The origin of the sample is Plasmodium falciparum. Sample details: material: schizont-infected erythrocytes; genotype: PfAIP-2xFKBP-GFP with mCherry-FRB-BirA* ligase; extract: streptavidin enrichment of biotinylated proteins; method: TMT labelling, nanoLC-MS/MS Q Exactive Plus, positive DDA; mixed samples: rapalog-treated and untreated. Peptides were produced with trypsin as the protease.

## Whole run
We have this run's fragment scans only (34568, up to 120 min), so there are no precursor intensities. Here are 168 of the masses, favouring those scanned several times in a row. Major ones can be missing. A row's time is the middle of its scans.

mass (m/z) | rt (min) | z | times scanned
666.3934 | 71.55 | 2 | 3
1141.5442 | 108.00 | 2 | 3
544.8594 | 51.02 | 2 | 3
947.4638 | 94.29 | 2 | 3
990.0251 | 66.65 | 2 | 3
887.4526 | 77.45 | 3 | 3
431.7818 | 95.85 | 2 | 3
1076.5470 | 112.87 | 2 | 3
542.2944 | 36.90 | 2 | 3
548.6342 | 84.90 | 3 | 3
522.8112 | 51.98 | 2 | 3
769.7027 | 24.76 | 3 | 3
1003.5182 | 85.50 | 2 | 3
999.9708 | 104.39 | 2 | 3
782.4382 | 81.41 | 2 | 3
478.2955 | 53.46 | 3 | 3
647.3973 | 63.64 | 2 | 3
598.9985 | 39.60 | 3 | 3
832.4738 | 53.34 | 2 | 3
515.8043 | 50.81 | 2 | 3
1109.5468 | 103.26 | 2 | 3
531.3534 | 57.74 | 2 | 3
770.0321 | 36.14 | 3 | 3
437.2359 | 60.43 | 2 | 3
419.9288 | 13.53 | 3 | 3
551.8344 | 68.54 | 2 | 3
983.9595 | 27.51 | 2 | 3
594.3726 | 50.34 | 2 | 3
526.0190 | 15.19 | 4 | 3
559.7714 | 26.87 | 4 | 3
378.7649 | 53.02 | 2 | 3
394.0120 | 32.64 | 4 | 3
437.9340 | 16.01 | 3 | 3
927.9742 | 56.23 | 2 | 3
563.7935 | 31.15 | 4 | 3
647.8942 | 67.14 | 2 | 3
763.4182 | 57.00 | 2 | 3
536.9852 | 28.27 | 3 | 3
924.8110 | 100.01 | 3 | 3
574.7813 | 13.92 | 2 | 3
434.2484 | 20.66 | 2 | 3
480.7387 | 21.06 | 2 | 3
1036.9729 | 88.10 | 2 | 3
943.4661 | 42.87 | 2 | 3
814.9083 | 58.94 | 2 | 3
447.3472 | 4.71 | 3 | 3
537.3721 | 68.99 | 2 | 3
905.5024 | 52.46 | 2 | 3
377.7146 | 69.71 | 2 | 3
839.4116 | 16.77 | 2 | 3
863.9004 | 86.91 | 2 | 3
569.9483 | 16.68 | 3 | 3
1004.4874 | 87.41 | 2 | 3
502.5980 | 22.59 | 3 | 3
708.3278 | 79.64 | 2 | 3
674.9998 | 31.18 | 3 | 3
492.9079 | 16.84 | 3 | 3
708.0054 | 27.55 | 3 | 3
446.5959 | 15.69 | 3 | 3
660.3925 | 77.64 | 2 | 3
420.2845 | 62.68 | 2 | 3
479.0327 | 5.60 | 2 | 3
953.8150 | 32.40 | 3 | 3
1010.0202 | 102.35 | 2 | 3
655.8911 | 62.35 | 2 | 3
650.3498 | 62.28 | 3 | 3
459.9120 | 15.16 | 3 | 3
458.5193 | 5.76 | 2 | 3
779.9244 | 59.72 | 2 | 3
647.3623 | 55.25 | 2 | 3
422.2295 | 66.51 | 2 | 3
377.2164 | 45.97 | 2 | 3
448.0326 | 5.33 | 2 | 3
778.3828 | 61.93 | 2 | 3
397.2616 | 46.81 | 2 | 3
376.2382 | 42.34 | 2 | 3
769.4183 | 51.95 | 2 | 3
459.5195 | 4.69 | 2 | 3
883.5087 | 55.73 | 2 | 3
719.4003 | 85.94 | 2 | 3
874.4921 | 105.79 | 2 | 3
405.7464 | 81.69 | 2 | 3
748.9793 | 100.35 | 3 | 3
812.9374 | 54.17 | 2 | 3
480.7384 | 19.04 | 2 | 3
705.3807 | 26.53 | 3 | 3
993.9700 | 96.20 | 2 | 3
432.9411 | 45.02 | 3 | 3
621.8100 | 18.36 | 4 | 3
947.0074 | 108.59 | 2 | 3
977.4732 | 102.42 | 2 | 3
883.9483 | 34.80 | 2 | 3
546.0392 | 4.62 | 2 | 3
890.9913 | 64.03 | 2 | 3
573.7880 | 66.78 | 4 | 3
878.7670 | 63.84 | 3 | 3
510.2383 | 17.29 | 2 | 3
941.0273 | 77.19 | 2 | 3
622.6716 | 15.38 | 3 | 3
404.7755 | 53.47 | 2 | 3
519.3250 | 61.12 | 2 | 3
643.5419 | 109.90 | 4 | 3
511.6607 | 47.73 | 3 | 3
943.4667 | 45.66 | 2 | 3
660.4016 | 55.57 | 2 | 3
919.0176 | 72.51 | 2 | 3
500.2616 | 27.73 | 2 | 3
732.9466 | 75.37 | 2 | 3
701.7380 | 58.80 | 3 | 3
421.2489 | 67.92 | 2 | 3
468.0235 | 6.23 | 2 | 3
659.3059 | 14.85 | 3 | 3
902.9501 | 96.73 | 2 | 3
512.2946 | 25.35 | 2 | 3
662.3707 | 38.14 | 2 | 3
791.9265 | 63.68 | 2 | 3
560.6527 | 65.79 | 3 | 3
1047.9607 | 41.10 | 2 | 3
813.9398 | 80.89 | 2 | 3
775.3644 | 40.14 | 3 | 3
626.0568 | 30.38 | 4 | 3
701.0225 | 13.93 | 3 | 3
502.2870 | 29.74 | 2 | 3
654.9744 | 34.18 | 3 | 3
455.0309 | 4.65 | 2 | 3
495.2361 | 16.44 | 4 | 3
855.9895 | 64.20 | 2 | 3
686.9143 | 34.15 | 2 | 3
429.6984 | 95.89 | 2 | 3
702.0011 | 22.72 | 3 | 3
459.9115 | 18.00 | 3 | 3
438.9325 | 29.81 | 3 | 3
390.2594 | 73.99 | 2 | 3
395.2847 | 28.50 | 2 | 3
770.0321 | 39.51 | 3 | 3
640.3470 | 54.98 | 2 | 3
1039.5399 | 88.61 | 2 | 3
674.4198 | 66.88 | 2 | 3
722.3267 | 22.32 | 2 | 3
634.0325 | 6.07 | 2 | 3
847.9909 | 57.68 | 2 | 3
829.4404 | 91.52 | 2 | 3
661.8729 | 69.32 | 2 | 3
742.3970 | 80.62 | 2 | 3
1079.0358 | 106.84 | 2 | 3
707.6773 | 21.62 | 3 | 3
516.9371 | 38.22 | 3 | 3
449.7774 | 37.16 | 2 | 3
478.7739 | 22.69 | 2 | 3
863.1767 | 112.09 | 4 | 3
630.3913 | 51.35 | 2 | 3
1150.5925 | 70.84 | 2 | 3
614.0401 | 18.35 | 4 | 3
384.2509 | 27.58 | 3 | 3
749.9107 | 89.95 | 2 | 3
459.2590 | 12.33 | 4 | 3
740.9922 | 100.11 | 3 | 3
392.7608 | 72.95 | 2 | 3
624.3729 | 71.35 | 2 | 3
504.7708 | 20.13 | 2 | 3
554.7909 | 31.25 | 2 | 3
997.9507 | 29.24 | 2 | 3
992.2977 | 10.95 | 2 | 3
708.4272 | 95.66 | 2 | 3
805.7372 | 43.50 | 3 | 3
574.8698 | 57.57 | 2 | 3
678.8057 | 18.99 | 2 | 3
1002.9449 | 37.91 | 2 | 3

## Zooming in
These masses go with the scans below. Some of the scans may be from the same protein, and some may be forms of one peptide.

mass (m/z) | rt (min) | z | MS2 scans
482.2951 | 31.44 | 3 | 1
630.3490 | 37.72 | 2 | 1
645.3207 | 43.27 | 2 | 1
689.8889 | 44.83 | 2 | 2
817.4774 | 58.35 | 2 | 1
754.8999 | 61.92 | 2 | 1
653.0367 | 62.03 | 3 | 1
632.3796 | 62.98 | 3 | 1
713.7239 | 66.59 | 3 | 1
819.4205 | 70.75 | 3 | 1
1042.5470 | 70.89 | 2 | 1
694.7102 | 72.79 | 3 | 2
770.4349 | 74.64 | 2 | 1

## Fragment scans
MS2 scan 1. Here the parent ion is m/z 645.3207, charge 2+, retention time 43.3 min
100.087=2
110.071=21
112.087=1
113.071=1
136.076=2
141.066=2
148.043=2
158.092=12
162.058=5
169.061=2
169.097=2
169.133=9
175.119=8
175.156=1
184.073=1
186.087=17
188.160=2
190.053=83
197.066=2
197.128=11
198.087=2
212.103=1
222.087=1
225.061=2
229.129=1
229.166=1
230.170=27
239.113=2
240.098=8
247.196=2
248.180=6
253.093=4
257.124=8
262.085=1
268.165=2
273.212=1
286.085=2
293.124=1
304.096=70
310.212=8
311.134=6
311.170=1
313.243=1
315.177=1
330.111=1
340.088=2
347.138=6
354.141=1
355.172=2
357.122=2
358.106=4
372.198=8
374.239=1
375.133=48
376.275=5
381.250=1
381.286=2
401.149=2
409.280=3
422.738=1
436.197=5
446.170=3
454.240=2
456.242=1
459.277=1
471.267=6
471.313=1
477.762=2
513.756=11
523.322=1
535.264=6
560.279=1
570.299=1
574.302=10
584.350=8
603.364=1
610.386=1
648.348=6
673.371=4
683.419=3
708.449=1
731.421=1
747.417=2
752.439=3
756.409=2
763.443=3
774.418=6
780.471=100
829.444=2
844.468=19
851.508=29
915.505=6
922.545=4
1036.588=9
Peak assignments: y1 +R at 175.119; y4 +GGM(+15.99) at 436.197; y5 +V at 535.264; y6 +I at 648.348; y7 +V at 747.417; y8 +P at 844.468; y8++ at 422.738; y9 +A at 915.505; b1 +(+42.01)-M(+15.99) at 190.053; b2 +N at 304.096; b3 +A at 375.133; b4 +A at 446.170; y1-NH3 at 158.092; y3-CH4SO at 315.177; y4-CH4SO at 372.198; y5-CH4SO at 471.267; y6-CH4SO at 584.350; y7-CH4SO at 683.419; y8-CH4SO at 780.471; y9-CH4SO at 851.508; y10-CH4SO at 922.545; y11-CH4SO at 1036.588; b2-CH4SO at 240.098; b2-H2O at 286.085; b3-CH4SO at 311.134; b3-H2O at 357.122; b3-NH3 at 358.106; a1 at 162.058; a3 at 347.138; internal-AP at 169.097; internal-PV-CO at 169.133; internal-NA at 186.087; internal-PV at 197.128; internal-NAA at 257.124; internal-GGM(+15.99) at 262.085; internal-APV at 268.165; internal-PVI at 310.212; internal-APVI at 381.250; internal-PVIV at 409.280; internal-PVIVGG at 523.322; imm(R-NH3) at 112.087
Leading candidate: (+42.01)-M(+15.99)NAAPVIVGGM(+15.99)R
Confidence: 0.99
Could also be: -
Protein: Protein transport protein Sec61 subunit beta (PF3D7_0821800, C0H4W6)

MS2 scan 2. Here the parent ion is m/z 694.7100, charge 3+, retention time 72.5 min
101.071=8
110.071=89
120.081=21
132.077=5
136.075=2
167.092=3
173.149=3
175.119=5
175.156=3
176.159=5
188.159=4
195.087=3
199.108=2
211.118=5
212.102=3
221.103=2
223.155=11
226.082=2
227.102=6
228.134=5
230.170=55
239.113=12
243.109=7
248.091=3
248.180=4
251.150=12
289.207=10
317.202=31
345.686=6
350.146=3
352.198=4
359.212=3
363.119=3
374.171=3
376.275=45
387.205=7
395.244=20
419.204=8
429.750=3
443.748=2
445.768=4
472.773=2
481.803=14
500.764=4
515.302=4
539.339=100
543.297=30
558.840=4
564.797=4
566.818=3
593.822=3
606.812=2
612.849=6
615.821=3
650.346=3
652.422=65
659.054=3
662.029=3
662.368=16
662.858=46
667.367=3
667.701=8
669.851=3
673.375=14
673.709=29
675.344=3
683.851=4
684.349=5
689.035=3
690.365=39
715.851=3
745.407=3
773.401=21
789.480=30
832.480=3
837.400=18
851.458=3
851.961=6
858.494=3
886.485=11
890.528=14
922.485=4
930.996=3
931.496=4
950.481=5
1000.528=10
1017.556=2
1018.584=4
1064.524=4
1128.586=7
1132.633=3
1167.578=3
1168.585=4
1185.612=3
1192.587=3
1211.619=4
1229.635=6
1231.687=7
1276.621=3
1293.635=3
Peak assignments: y1 +K(+229.16) at 376.275; y2 +Y at 539.339; y3 +L at 652.422; y4 +H at 789.480; y4++ at 395.244; y5 +T at 890.528; y5++ at 445.768; y6 +Q at 1018.584; y7 +N at 1132.633; y7++ at 566.818; b1 +(+229.16)-S at 317.202; b3 +PE at 543.297; b4 +F at 690.365; b5 +M(+15.99) at 837.400; b6 +L at 950.481; b7 +N at 1064.524; b8 +Q at 1192.587; b9 +T at 1293.635; b10++ +H at 715.851; b5-CH4SO at 773.401; b6-CH4SO at 886.485; b7-CH4SO at 1000.528; b8-CH4SO at 1128.586; b9-CH4SO at 1229.635; a1 at 289.207; a3 at 515.302; a4 at 662.368; a6 at 922.485; prec-CH4SO+++ at 673.375; prec-NH3+++ at 689.035; internal-PE-CO at 199.108; internal-TH-CO at 211.118; internal-TH-H2O at 221.103; internal-HL-CO at 223.155; internal-PE at 227.102; internal-LN at 228.134; internal-TH at 239.113; internal-NQ at 243.109; internal-HL at 251.150; internal-THL at 352.198; internal-PEF at 374.171; imm(Q) at 101.071; imm(H) at 110.071; imm(F) at 120.081; imm(Y) at 136.075; cleaved tag at 230.170; prec-CH4SO+++ isotope at 673.709
Leading candidate: (+229.16)-SPEFM(+15.99)LNQTHLYK(+229.16)
Confidence: 0.99
Could also be: -
Protein: Mitochondrial import receptor subunit TOM40, putative (PF3D7_0617000, C6KT11)

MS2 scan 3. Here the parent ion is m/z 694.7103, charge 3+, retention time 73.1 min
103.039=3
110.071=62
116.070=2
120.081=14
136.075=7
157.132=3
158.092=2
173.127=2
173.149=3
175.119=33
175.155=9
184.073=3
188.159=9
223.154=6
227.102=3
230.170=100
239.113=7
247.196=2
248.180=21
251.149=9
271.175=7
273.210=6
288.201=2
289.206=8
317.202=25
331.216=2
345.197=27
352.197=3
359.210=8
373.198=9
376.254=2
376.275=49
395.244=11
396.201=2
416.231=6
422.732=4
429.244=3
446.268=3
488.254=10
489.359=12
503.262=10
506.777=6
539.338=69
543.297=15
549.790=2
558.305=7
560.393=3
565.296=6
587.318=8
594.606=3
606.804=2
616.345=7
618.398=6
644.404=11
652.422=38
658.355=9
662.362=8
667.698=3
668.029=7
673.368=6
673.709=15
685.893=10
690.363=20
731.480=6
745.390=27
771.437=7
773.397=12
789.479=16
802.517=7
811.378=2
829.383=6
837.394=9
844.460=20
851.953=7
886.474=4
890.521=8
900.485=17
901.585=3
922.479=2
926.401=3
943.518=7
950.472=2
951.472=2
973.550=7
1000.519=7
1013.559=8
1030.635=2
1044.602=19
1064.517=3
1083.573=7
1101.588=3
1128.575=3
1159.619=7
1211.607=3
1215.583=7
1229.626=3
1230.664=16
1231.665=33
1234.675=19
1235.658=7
Same precursor as scan 2. Recurring here: that scan's b6, b7, y1, y2, y3, y4, y4++ and y5.
Peak assignments: y1 +K(+229.16) at 376.275; y2 +Y at 539.338; y3 +L at 652.422; y4 +H at 789.479; y4++ at 395.244; y5 +T at 890.521; b1 +(+229.16)-S at 317.202; b3 +PE at 543.297; b4 +F at 690.363; b5 +M(+15.99) at 837.394; b6 +L at 950.472; b7 +N at 1064.517; y7-NH3++ at 558.305; b5-CH4SO at 773.397; b9-CH4SO at 1229.626; a1 at 289.206; internal-THL at 352.197; imm(H) at 110.071; imm(F) at 120.081; imm(Y) at 136.075; cleaved tag at 230.170; b6 isotope at 951.472
Leading candidate: (+229.16)-SPEFM(+15.99)LNQTHLYK(+229.16)
Confidence: 0.99
Could also be: -
Protein: Mitochondrial import receptor subunit TOM40, putative (PF3D7_0617000, C6KT11)

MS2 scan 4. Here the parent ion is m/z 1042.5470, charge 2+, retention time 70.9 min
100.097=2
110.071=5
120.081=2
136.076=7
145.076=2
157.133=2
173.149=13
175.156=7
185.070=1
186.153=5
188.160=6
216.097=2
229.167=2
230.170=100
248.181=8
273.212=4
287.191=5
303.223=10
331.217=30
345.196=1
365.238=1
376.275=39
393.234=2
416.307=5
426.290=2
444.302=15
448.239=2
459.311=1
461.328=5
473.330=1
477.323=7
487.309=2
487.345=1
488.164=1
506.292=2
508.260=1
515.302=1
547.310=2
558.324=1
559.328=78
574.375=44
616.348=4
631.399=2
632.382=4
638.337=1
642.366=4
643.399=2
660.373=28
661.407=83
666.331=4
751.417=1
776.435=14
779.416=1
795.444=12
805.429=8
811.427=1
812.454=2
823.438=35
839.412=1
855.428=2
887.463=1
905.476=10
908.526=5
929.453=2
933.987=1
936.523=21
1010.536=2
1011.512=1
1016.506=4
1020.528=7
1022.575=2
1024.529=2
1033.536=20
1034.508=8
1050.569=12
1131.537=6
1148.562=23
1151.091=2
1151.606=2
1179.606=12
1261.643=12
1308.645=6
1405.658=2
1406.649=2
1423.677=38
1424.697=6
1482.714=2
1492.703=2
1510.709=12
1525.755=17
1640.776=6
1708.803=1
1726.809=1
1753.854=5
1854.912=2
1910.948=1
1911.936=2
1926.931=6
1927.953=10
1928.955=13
Peak assignments: y1 +K(+229.16) at 376.275; y2 +T at 477.323; y3 +P at 574.375; y4 +S at 661.407; y5 +D at 776.435; y6 +E at 905.476; y7 +E at 1034.508; y8 +N at 1148.562; y9 +I at 1261.643; y10 +Y at 1424.697; y11 +T at 1525.755; y12 +D at 1640.776; y13 +L at 1753.854; b1 +(+229.16)-T at 331.217; b2 +L at 444.302; b3 +D at 559.328; b4 +T at 660.373; b5 +Y at 823.438; b6 +I at 936.523; b7 +N at 1050.569; b8 +E at 1179.606; b9 +E at 1308.645; b10 +D at 1423.677; b11 +S at 1510.709; b13 +PT at 1708.803; y2-H2O at 459.311; y4-H2O at 643.399; y6-H2O at 887.463; y7-H2O at 1016.506; y8-NH3 at 1131.537; b2-H2O at 426.290; b4-H2O at 642.366; b5-H2O at 805.429; b10-H2O at 1405.658; b10-NH3 at 1406.649; b11-H2O at 1492.703; a1 at 303.223; a2 at 416.307; a4 at 632.382; a5 at 795.444; a6 at 908.526; a7 at 1022.575; a8 at 1151.606; a11 at 1482.714; prec-H2O++ at 1033.536; internal-NEED at 488.164; imm(Y) at 136.076; cleaved tag at 230.170
Leading candidate: (+229.16)-TLDTYINEEDSPTK(+229.16)
Confidence: 0.99
Could also be: -
Protein: Metacaspase-3 (MCA3, Q8ILT4)

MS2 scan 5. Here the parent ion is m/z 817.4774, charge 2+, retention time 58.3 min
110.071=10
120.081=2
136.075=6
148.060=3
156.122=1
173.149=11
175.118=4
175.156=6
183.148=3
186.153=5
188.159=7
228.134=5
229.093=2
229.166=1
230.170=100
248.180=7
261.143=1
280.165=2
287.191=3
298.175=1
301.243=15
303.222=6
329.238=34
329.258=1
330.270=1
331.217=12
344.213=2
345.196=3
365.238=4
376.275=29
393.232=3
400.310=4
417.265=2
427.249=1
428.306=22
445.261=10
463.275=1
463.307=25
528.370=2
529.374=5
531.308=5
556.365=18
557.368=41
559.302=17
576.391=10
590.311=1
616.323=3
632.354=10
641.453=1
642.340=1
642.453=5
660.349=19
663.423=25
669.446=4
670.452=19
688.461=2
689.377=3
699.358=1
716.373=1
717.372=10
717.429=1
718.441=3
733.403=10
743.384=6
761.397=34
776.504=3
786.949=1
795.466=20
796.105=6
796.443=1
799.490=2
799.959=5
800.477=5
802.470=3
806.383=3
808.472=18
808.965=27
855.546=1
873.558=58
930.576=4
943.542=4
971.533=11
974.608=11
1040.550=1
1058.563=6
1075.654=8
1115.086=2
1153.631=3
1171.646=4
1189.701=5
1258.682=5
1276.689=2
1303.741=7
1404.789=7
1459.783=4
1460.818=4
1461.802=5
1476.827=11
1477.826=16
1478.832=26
Peak assignments: y1 +K(+229.16) at 376.275; y2 +S at 463.307; y3 +L at 576.391; y4 +S at 663.423; y5 +I at 776.504; y6 +P at 873.558; y7 +T at 974.608; y8 +T at 1075.654; y9 +N at 1189.701; y10 +N at 1303.741; b1 +(+229.16)-T at 331.217; b2 +N at 445.261; b3 +N at 559.302; b4 +T at 660.349; b5 +T at 761.397; b7 +PI at 971.533; b8 +S at 1058.563; b9 +L at 1171.646; b10 +S at 1258.682; y6-H2O at 855.546; b2-H2O at 427.249; b4-H2O at 642.340; b5-H2O at 743.384; b8-H2O at 1040.550; b9-H2O at 1153.631; a1 at 303.222; a2 at 417.265; a3 at 531.308; a4 at 632.354; a5 at 733.403; a7 at 943.542; prec-H2O++ at 808.472; prec-NH3++ at 808.965; internal-NN at 229.093; internal-PIS-H2O at 280.165; internal-PIS at 298.175; cleaved tag at 230.170
Leading candidate: (+229.16)-TNNTTPISLSK(+229.16)
Confidence: 0.99
Could also be: -
Protein: Metacaspase-3 (MCA3, Q8ILT4)

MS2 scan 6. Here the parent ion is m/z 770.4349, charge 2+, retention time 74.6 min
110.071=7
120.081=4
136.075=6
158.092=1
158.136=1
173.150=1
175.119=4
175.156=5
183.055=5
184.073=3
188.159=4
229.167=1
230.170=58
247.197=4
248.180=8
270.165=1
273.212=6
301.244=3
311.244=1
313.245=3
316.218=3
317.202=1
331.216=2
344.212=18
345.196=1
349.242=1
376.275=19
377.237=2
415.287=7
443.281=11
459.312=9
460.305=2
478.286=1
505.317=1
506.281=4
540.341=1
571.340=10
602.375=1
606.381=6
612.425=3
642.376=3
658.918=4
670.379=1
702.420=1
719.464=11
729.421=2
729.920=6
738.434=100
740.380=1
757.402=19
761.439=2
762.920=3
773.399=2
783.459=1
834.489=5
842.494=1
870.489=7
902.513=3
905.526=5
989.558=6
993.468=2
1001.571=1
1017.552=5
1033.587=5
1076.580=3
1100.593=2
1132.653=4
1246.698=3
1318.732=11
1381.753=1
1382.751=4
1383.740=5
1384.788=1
Peak assignments: y1 +K(+229.16) at 376.275; y3 +FM(+15.99) at 670.379; y4 +L at 783.459; b1 +(+229.16)-N at 344.212; b2 +V at 443.281; b3 +Q at 571.340; b4 +A at 642.376; b5 +D at 757.402; b6 +L at 870.489; b7 +F at 1017.552; y2-CH4SO at 459.312; y2-NH3 at 506.281; y3-CH4SO at 606.381; y4-CH4SO at 719.464; y5-CH4SO at 834.489; y6-CH4SO at 905.526; y7-CH4SO at 1033.587; y8-CH4SO at 1132.653; b5-NH3 at 740.380; b8-CH4SO at 1100.593; a1 at 316.218; a2 at 415.287; a6 at 842.494; a7 at 989.558; prec-CH4SO++ at 738.434; imm(F) at 120.081; cleaved tag at 230.170
Leading candidate: (+229.16)-NVQADLFM(+15.99)K(+229.16)
Confidence: 0.95
Could also be: -
Protein: Alanine--tRNA ligase (PF3D7_1367700, Q8ID31)

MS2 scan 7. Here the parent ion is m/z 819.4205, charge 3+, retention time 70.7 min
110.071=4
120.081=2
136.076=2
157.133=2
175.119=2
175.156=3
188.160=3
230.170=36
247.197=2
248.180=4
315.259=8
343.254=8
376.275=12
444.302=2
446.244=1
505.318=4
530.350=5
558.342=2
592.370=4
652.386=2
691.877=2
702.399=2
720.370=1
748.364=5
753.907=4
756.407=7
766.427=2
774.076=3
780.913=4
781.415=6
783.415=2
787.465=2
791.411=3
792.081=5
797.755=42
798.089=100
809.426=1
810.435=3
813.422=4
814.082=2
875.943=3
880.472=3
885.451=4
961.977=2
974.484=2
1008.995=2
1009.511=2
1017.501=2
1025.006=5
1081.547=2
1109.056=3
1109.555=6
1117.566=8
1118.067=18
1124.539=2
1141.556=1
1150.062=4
Peak assignments: y1 +K(+229.16) at 376.275; y2 +E at 505.318; y3 +F at 652.386; y4 +N at 766.427; y5 +N at 880.472; y6 +E at 1009.511; y7 +D at 1124.539; y10++ +IIR at 753.907; y12++ +DE at 875.943; b1 +(+229.16)-I at 343.254; b2 +T at 444.302; b3 +N at 558.342; y11-H2O++ at 809.426; b5-CH4SO at 756.407; b6-CH4SO at 885.451; a1 at 315.259; a3 at 530.350; prec-CH4SO+++ at 797.755; imm(F) at 120.081; cleaved tag at 230.170; prec-CH4SO+++ isotope at 798.089
Leading candidate: (+229.16)-ITNM(+15.99)DEIIRDENNFEK(+229.16) via the M+1 peak
Confidence: 0.90
Could also be: (+229.16)-ITN(+0.98)M(+15.99)DEIIRDENNFEK(+229.16) (0.05)
Deamidation and a 13C precursor both add about 1 Da.
Protein: SCD domain-containing protein (PF3D7_1456500, Q8IKR4)

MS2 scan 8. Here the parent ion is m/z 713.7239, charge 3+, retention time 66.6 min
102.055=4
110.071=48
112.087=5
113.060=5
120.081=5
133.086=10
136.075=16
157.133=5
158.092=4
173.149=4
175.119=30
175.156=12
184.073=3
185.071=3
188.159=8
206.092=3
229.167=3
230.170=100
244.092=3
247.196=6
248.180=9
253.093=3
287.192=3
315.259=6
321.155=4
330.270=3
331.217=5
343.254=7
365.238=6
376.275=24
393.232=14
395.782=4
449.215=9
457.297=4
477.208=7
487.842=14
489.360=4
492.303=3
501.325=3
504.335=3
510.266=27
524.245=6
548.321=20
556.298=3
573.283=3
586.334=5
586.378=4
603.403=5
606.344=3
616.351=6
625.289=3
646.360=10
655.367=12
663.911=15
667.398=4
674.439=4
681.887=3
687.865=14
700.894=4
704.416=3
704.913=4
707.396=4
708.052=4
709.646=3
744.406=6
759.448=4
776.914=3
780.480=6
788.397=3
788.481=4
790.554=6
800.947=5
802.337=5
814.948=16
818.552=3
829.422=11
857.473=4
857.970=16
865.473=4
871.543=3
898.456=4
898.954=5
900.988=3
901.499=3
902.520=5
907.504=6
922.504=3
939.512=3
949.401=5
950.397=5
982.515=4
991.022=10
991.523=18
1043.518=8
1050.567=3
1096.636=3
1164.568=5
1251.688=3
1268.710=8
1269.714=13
Peak assignments: y1 +R at 175.119; y4 +TAY at 510.266; y5 +D at 625.289; y7++ +K(+229.16)I at 548.321; y9++ +VD at 655.367; y11++ +QD at 776.914; y13++ +NE at 898.456; b1 +(+229.16)-I at 343.254; b2 +N at 457.297; b3 +E at 586.334; b5 +QD at 829.422; b7 +VD at 1043.518; b8++ +K(+229.16) at 700.894; b10++ +ID at 814.948; b11++ +T at 865.473; b12++ +A at 900.988; b13++ +Y at 982.515; y1-NH3 at 158.092; y2-NH3 at 321.155; y9-H2O++ at 646.360; a1 at 315.259; internal-DK(+229.16)I at 586.378; imm(E) at 102.055; imm(R-NH3) at 112.087; imm(Y) at 136.075; cleaved tag at 230.170; y13++ isotope at 898.954
Leading candidate: (+229.16)-INEQDVDK(+229.16)IDTAYR via the M+1 peak
Confidence: 0.99
Could also be: -
Protein: Alanine--tRNA ligase (PF3D7_1367700, Q8ID31)

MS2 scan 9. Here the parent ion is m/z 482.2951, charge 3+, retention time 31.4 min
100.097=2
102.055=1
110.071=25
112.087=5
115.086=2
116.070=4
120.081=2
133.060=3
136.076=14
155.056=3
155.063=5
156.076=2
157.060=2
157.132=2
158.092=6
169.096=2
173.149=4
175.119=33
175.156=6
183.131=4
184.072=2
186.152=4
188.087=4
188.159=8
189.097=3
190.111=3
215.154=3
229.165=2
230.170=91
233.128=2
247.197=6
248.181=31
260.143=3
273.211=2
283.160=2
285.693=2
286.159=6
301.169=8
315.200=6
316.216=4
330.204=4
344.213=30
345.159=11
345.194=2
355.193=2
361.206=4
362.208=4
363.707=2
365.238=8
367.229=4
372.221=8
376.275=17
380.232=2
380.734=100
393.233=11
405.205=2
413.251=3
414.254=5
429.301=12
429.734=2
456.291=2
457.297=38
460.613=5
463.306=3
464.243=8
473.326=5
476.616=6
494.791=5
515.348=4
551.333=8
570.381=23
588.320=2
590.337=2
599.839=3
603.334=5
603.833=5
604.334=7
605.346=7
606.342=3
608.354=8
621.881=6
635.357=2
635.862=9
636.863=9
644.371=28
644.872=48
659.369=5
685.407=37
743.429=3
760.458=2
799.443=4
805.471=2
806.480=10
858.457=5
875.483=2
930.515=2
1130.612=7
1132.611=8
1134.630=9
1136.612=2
Peak assignments: y1 +R at 175.119; y4 +NNK(+229.16) at 760.458; y4++ at 380.734; y5 +D at 875.483; y6++ +I at 494.791; y7++ +I at 551.333; b1 +(+229.16)-N at 344.213; b2 +I at 457.297; b3 +I at 570.381; b4 +D at 685.407; b5 +N at 799.443; y1-NH3 at 158.092; y2-NH3 at 515.348; y3-NH3++ at 315.200; y4-NH3 at 743.429; y4-NH3++ at 372.221; y5-NH3 at 858.457; y5-NH3++ at 429.734; a1 at 316.216; a2 at 429.301; prec-NH3+++ at 476.616; imm(R-NH3) at 112.087; cleaved tag at 230.170
Leading candidate: (+229.16)-NIIDNNK(+229.16)R
Confidence: 0.99
Could also be: -
Protein: Metacaspase-3 (MCA3, Q8ILT4)

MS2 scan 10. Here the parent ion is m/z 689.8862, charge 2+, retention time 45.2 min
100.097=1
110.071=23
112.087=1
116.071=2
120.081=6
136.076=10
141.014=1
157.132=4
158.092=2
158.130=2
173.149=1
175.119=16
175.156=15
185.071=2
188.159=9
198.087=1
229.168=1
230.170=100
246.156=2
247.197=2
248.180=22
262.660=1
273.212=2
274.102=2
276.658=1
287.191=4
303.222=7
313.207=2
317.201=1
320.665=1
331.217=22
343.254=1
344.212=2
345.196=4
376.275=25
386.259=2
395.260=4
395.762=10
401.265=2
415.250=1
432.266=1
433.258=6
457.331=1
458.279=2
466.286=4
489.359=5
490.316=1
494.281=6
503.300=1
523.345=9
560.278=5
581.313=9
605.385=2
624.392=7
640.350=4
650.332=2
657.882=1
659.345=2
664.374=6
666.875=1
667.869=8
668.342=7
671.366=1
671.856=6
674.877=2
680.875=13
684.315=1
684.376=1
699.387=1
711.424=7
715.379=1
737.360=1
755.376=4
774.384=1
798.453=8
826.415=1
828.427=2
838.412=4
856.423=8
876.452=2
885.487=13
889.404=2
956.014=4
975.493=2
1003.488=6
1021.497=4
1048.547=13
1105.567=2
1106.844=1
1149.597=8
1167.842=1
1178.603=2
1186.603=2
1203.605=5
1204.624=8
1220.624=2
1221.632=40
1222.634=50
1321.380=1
Peak assignments: y1 +K(+229.16) at 376.275; y2 +F at 523.345; y3 +T at 624.392; y4 +S at 711.424; y5 +S at 798.453; y6 +S at 885.487; y7 +Y at 1048.547; b1 +(+229.16)-T at 331.217; b2 +Y at 494.281; b3 +S at 581.313; b4 +S at 668.342; b5 +S at 755.376; b6 +T at 856.423; b7 +F at 1003.488; b4-H2O at 650.332; b5-H2O at 737.360; b6-H2O at 838.412; a1 at 303.222; a2 at 466.286; a4 at 640.350; a6 at 828.427; a7 at 975.493; prec-H2O++ at 680.875; imm(F) at 120.081; imm(Y) at 136.076; cleaved tag at 230.170
Leading candidate: (+229.16)-TYSSSTFK(+229.16)
Confidence: 0.99
Could also be: -
Protein: SCD domain-containing protein (PF3D7_1456500, Q8IKR4)

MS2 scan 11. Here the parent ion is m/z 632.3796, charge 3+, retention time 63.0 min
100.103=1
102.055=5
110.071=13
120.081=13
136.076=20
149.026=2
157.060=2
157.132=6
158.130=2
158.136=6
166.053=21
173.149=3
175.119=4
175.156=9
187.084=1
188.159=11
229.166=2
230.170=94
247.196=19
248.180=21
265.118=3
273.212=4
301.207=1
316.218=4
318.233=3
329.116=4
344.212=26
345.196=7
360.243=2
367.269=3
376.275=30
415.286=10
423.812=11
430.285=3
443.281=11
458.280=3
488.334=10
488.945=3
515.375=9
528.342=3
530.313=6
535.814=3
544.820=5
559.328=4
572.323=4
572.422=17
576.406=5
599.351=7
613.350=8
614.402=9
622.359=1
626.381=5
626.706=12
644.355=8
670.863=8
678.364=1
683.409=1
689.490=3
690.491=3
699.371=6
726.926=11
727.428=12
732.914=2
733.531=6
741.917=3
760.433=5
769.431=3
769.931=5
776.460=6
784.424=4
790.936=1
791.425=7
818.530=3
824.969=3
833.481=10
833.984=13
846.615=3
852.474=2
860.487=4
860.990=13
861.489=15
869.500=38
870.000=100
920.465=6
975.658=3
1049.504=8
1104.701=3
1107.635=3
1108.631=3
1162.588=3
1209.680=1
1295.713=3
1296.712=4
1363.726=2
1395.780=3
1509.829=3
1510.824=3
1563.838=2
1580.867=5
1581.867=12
Peak assignments: y1 +K(+229.16) at 376.275; y2 +K(+229.16) at 733.531; y2++ at 367.269; y3 +I at 846.615; y3++ at 423.812; y4 +E at 975.658; y4++ at 488.334; y5 +E at 1104.701; y7++ +NF at 683.409; y8++ +S at 726.926; y9++ +V at 776.460; b1 +(+229.16)-N at 344.212; b2 +V at 443.281; b3 +S at 530.313; b4 +N at 644.355; b5 +F at 791.425; b6 +E at 920.465; b7 +E at 1049.504; b8 +I at 1162.588; b9++ +K(+229.16) at 760.433; a1 at 316.218; a2 at 415.286; prec-NH3+++ at 626.706; imm(E) at 102.055; imm(F) at 120.081; cleaved tag at 230.170; y8++ isotope at 727.428
Leading candidate: (+229.16)-NVSNFEEIK(+229.16)K(+229.16)
Confidence: 0.99
Could also be: -
Protein: Uncharacterized protein (PF3D7_0721100, Q8IBP0)

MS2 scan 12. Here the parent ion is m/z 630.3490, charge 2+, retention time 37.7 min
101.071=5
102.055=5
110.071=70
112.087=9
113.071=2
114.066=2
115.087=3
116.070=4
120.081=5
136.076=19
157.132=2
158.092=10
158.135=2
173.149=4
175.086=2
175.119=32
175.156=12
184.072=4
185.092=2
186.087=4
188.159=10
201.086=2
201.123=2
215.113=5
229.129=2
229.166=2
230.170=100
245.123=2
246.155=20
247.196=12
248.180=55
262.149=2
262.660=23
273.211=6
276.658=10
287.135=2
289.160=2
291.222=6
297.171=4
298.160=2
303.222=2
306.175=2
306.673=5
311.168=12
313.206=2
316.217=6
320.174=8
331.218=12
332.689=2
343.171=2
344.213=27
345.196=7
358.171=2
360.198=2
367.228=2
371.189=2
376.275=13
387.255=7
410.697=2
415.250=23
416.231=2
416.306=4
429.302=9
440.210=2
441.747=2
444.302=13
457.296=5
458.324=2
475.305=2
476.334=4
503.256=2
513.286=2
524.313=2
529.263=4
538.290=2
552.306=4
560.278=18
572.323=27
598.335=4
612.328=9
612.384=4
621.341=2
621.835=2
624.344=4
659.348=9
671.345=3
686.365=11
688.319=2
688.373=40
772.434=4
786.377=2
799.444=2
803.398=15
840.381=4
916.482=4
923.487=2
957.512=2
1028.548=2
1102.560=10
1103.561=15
Peak assignments: y1 +R at 175.119; y4 +GAG at 360.198; y7 +NLT at 688.373; y8 +N(+0.98) at 803.398; y9 +I at 916.482; b1 +(+229.16)-N at 344.213; b2 +I at 457.296; b3 +N(+0.98) at 572.323; b4 +N at 686.365; b5 +L at 799.444; b7 +TG at 957.512; b8 +A at 1028.548; y1-NH3 at 158.092; y2-NH3 at 215.113; y4-NH3 at 343.171; y7-NH3 at 671.345; y8-NH3 at 786.377; a1 at 316.217; a2 at 429.302; prec-H2O++ at 621.341; prec-NH3++ at 621.835; internal-GAG at 186.087; internal-TGAG at 287.135; imm(R-NH3) at 112.087; cleaved tag at 230.170
Leading candidate: (+229.16)-NIN(+0.98)NLTGAGR
Confidence: 0.99
Could also be: -
Protein: SCD domain-containing protein (PF3D7_1456500, Q8IKR4)

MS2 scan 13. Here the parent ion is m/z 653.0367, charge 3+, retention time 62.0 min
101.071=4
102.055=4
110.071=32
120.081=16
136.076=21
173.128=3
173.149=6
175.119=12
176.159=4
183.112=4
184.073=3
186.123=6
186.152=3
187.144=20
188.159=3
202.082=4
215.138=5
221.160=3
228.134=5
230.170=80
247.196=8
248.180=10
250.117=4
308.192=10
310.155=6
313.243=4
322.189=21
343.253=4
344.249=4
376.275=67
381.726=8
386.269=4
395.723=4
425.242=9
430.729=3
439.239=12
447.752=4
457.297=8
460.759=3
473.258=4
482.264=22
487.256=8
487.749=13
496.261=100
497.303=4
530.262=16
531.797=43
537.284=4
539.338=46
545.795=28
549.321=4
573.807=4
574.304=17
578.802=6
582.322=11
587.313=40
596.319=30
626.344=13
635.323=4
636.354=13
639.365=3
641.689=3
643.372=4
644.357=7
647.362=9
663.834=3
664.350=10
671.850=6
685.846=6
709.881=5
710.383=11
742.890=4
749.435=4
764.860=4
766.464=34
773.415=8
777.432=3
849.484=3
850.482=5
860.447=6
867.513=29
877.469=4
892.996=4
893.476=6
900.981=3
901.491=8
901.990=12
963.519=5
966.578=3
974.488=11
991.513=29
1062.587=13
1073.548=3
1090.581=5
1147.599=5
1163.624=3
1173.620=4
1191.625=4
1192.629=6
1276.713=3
Peak assignments: y1 +K(+229.16) at 376.275; y2 +Y at 539.338; y4 +LN at 766.464; y5 +T at 867.513; y6 +V at 966.578; b1 +(+229.16)-R at 386.269; b3 +QE at 643.372; b3++ at 322.189; b4++ +F at 395.723; b5 +S at 877.469; b5++ at 439.239; b6 +N at 991.513; b6++ at 496.261; b7 +V at 1090.581; b7++ at 545.795; b8 +T at 1191.625; b8++ at 596.319; b10++ +LN at 709.881; y3-NH3 at 636.354; y4-NH3 at 749.435; y5-NH3 at 850.482; b2-NH3 at 497.303; b3-NH3 at 626.344; b4-NH3 at 773.415; b5-NH3 at 860.447; b5-NH3++ at 430.729; b6-NH3 at 974.488; b6-H2O++ at 487.256; b6-NH3++ at 487.749; b7-NH3 at 1073.548; b7-NH3++ at 537.284; b8-H2O at 1173.620; b8-H2O++ at 587.313; a6 at 963.519; a7 at 1062.587; prec-NH3+++ at 647.362; internal-SN-H2O at 184.073; internal-TL-CO at 187.144; internal-SN at 202.082; internal-TL at 215.138; internal-LN at 228.134; imm(Q) at 101.071; imm(E) at 102.055; imm(F) at 120.081; imm(Y) at 136.076; cleaved tag at 230.170; b8 isotope at 1192.629
Leading candidate: (+229.16)-RQEFSNVTLNYK(+229.16)
Confidence: 0.99
Could also be: -
Protein: Metacaspase-3 (MCA3, Q8ILT4)

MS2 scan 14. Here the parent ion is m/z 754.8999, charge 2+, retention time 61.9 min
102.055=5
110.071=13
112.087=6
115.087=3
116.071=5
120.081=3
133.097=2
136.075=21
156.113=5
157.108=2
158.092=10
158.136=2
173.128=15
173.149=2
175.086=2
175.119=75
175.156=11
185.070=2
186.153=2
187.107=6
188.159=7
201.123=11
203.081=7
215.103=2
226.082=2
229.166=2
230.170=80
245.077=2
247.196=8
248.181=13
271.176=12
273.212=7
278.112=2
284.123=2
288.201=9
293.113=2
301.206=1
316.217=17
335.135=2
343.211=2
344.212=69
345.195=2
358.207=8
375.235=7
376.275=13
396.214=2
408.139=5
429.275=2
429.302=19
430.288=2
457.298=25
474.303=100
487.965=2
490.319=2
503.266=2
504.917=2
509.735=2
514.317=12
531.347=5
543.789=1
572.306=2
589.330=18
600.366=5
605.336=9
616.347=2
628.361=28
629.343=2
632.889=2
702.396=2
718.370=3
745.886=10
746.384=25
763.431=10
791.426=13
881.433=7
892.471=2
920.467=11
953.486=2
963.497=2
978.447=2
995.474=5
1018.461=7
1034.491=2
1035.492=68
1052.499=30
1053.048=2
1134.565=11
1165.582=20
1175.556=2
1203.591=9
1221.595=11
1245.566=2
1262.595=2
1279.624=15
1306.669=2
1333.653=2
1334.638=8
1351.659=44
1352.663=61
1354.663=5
Peak assignments: y1 +R at 175.119; y2 +I at 288.201; y3 +S at 375.235; y4 +V at 474.303; y5 +D at 589.330; y6 +E at 718.370; y7 +Y at 881.433; y8 +N at 995.474; y9 +G at 1052.499; y10 +I at 1165.582; b1 +(+229.16)-N at 344.212; b2 +I at 457.298; b3 +G at 514.317; b4 +N at 628.361; b5 +Y at 791.426; b6 +E at 920.467; b7 +D at 1035.492; b8 +V at 1134.565; b9 +S at 1221.595; y1-H2O at 157.108; y1-NH3 at 158.092; y2-NH3 at 271.176; y3-NH3 at 358.207; y5-NH3 at 572.306; y8-NH3 at 978.447; y9-H2O at 1034.491; b7-NH3 at 1018.461; b9-H2O at 1203.591; a1 at 316.217; a2 at 429.302; a4 at 600.366; a5 at 763.431; a6 at 892.471; prec-H2O++ at 745.886; prec-NH3++ at 746.384; internal-SI-CO at 173.128; internal-VS at 187.107; internal-SI at 201.123; internal-DV at 215.103; internal-ED at 245.077; internal-NY at 278.112; internal-YE at 293.113; internal-GNY at 335.135; internal-YED at 408.139; imm(E) at 102.055; imm(R-NH3) at 112.087; imm(Y) at 136.075; cleaved tag at 230.170
Leading candidate: (+229.16)-NIGNYEDVSIR
Confidence: 0.99
Could also be: -
Protein: ATP-dependent RNA helicase (A7U5W9)

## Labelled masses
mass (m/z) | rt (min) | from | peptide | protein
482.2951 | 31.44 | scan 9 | (+229.16)-NIIDNNK(+229.16)R | MCA3
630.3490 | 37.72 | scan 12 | (+229.16)-NIN(+0.98)NLTGAGR | SCD domain-containing protein (Q8IKR4)
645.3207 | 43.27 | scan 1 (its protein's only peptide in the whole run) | (+42.01)-M(+15.99)NAAPVIVGGM(+15.99)R | Protein transport protein Sec61 subunit beta (C0H4W6) (rests on one peptide)
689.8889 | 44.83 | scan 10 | (+229.16)-TYSSSTFK(+229.16) | SCD domain-containing protein (Q8IKR4)
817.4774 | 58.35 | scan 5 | (+229.16)-TNNTTPISLSK(+229.16) | MCA3
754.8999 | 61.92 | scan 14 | (+229.16)-NIGNYEDVSIR | ATP-dependent RNA helicase (A7U5W9)
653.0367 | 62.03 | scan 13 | (+229.16)-RQEFSNVTLNYK(+229.16) | MCA3
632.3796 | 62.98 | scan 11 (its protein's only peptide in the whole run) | (+229.16)-NVSNFEEIK(+229.16)K(+229.16) | Uncharacterized protein (Q8IBP0) (rests on one peptide)
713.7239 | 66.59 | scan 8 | (+229.16)-INEQDVDK(+229.16)IDTAYR via the M+1 peak | Alanine--tRNA ligase (Q8ID31)
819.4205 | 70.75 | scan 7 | (+229.16)-ITNM(+15.99)DEIIRDENNFEK(+229.16) via the M+1 peak | SCD domain-containing protein (Q8IKR4)
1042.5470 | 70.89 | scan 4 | (+229.16)-TLDTYINEEDSPTK(+229.16) | MCA3
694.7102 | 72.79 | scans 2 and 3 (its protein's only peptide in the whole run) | (+229.16)-SPEFM(+15.99)LNQTHLYK(+229.16) | Mitochondrial import receptor subunit TOM40, putative (C6KT11) (rests on one peptide)
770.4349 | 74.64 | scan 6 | (+229.16)-NVQADLFM(+15.99)K(+229.16) | Alanine--tRNA ligase (Q8ID31)

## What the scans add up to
- Scans 4, 5, 9 and 13: 4 peptides of Metacaspase-3 (MCA3, Q8ILT4). These scans cover residues 42-55, 1189-1196, 1225-1235 and 1512-1523 of its 2280 residues.
- Scans 6 and 8: 2 peptides of Alanine--tRNA ligase (PF3D7_1367700, Q8ID31). These scans cover residues 668-681 and 1358-1366 of its 1408 residues.
- Scans 7, 10 and 12: 3 peptides of SCD domain-containing protein (PF3D7_1456500, Q8IKR4). These scans cover residues 250-257, 381-396 and 512-521 of its 2391 residues.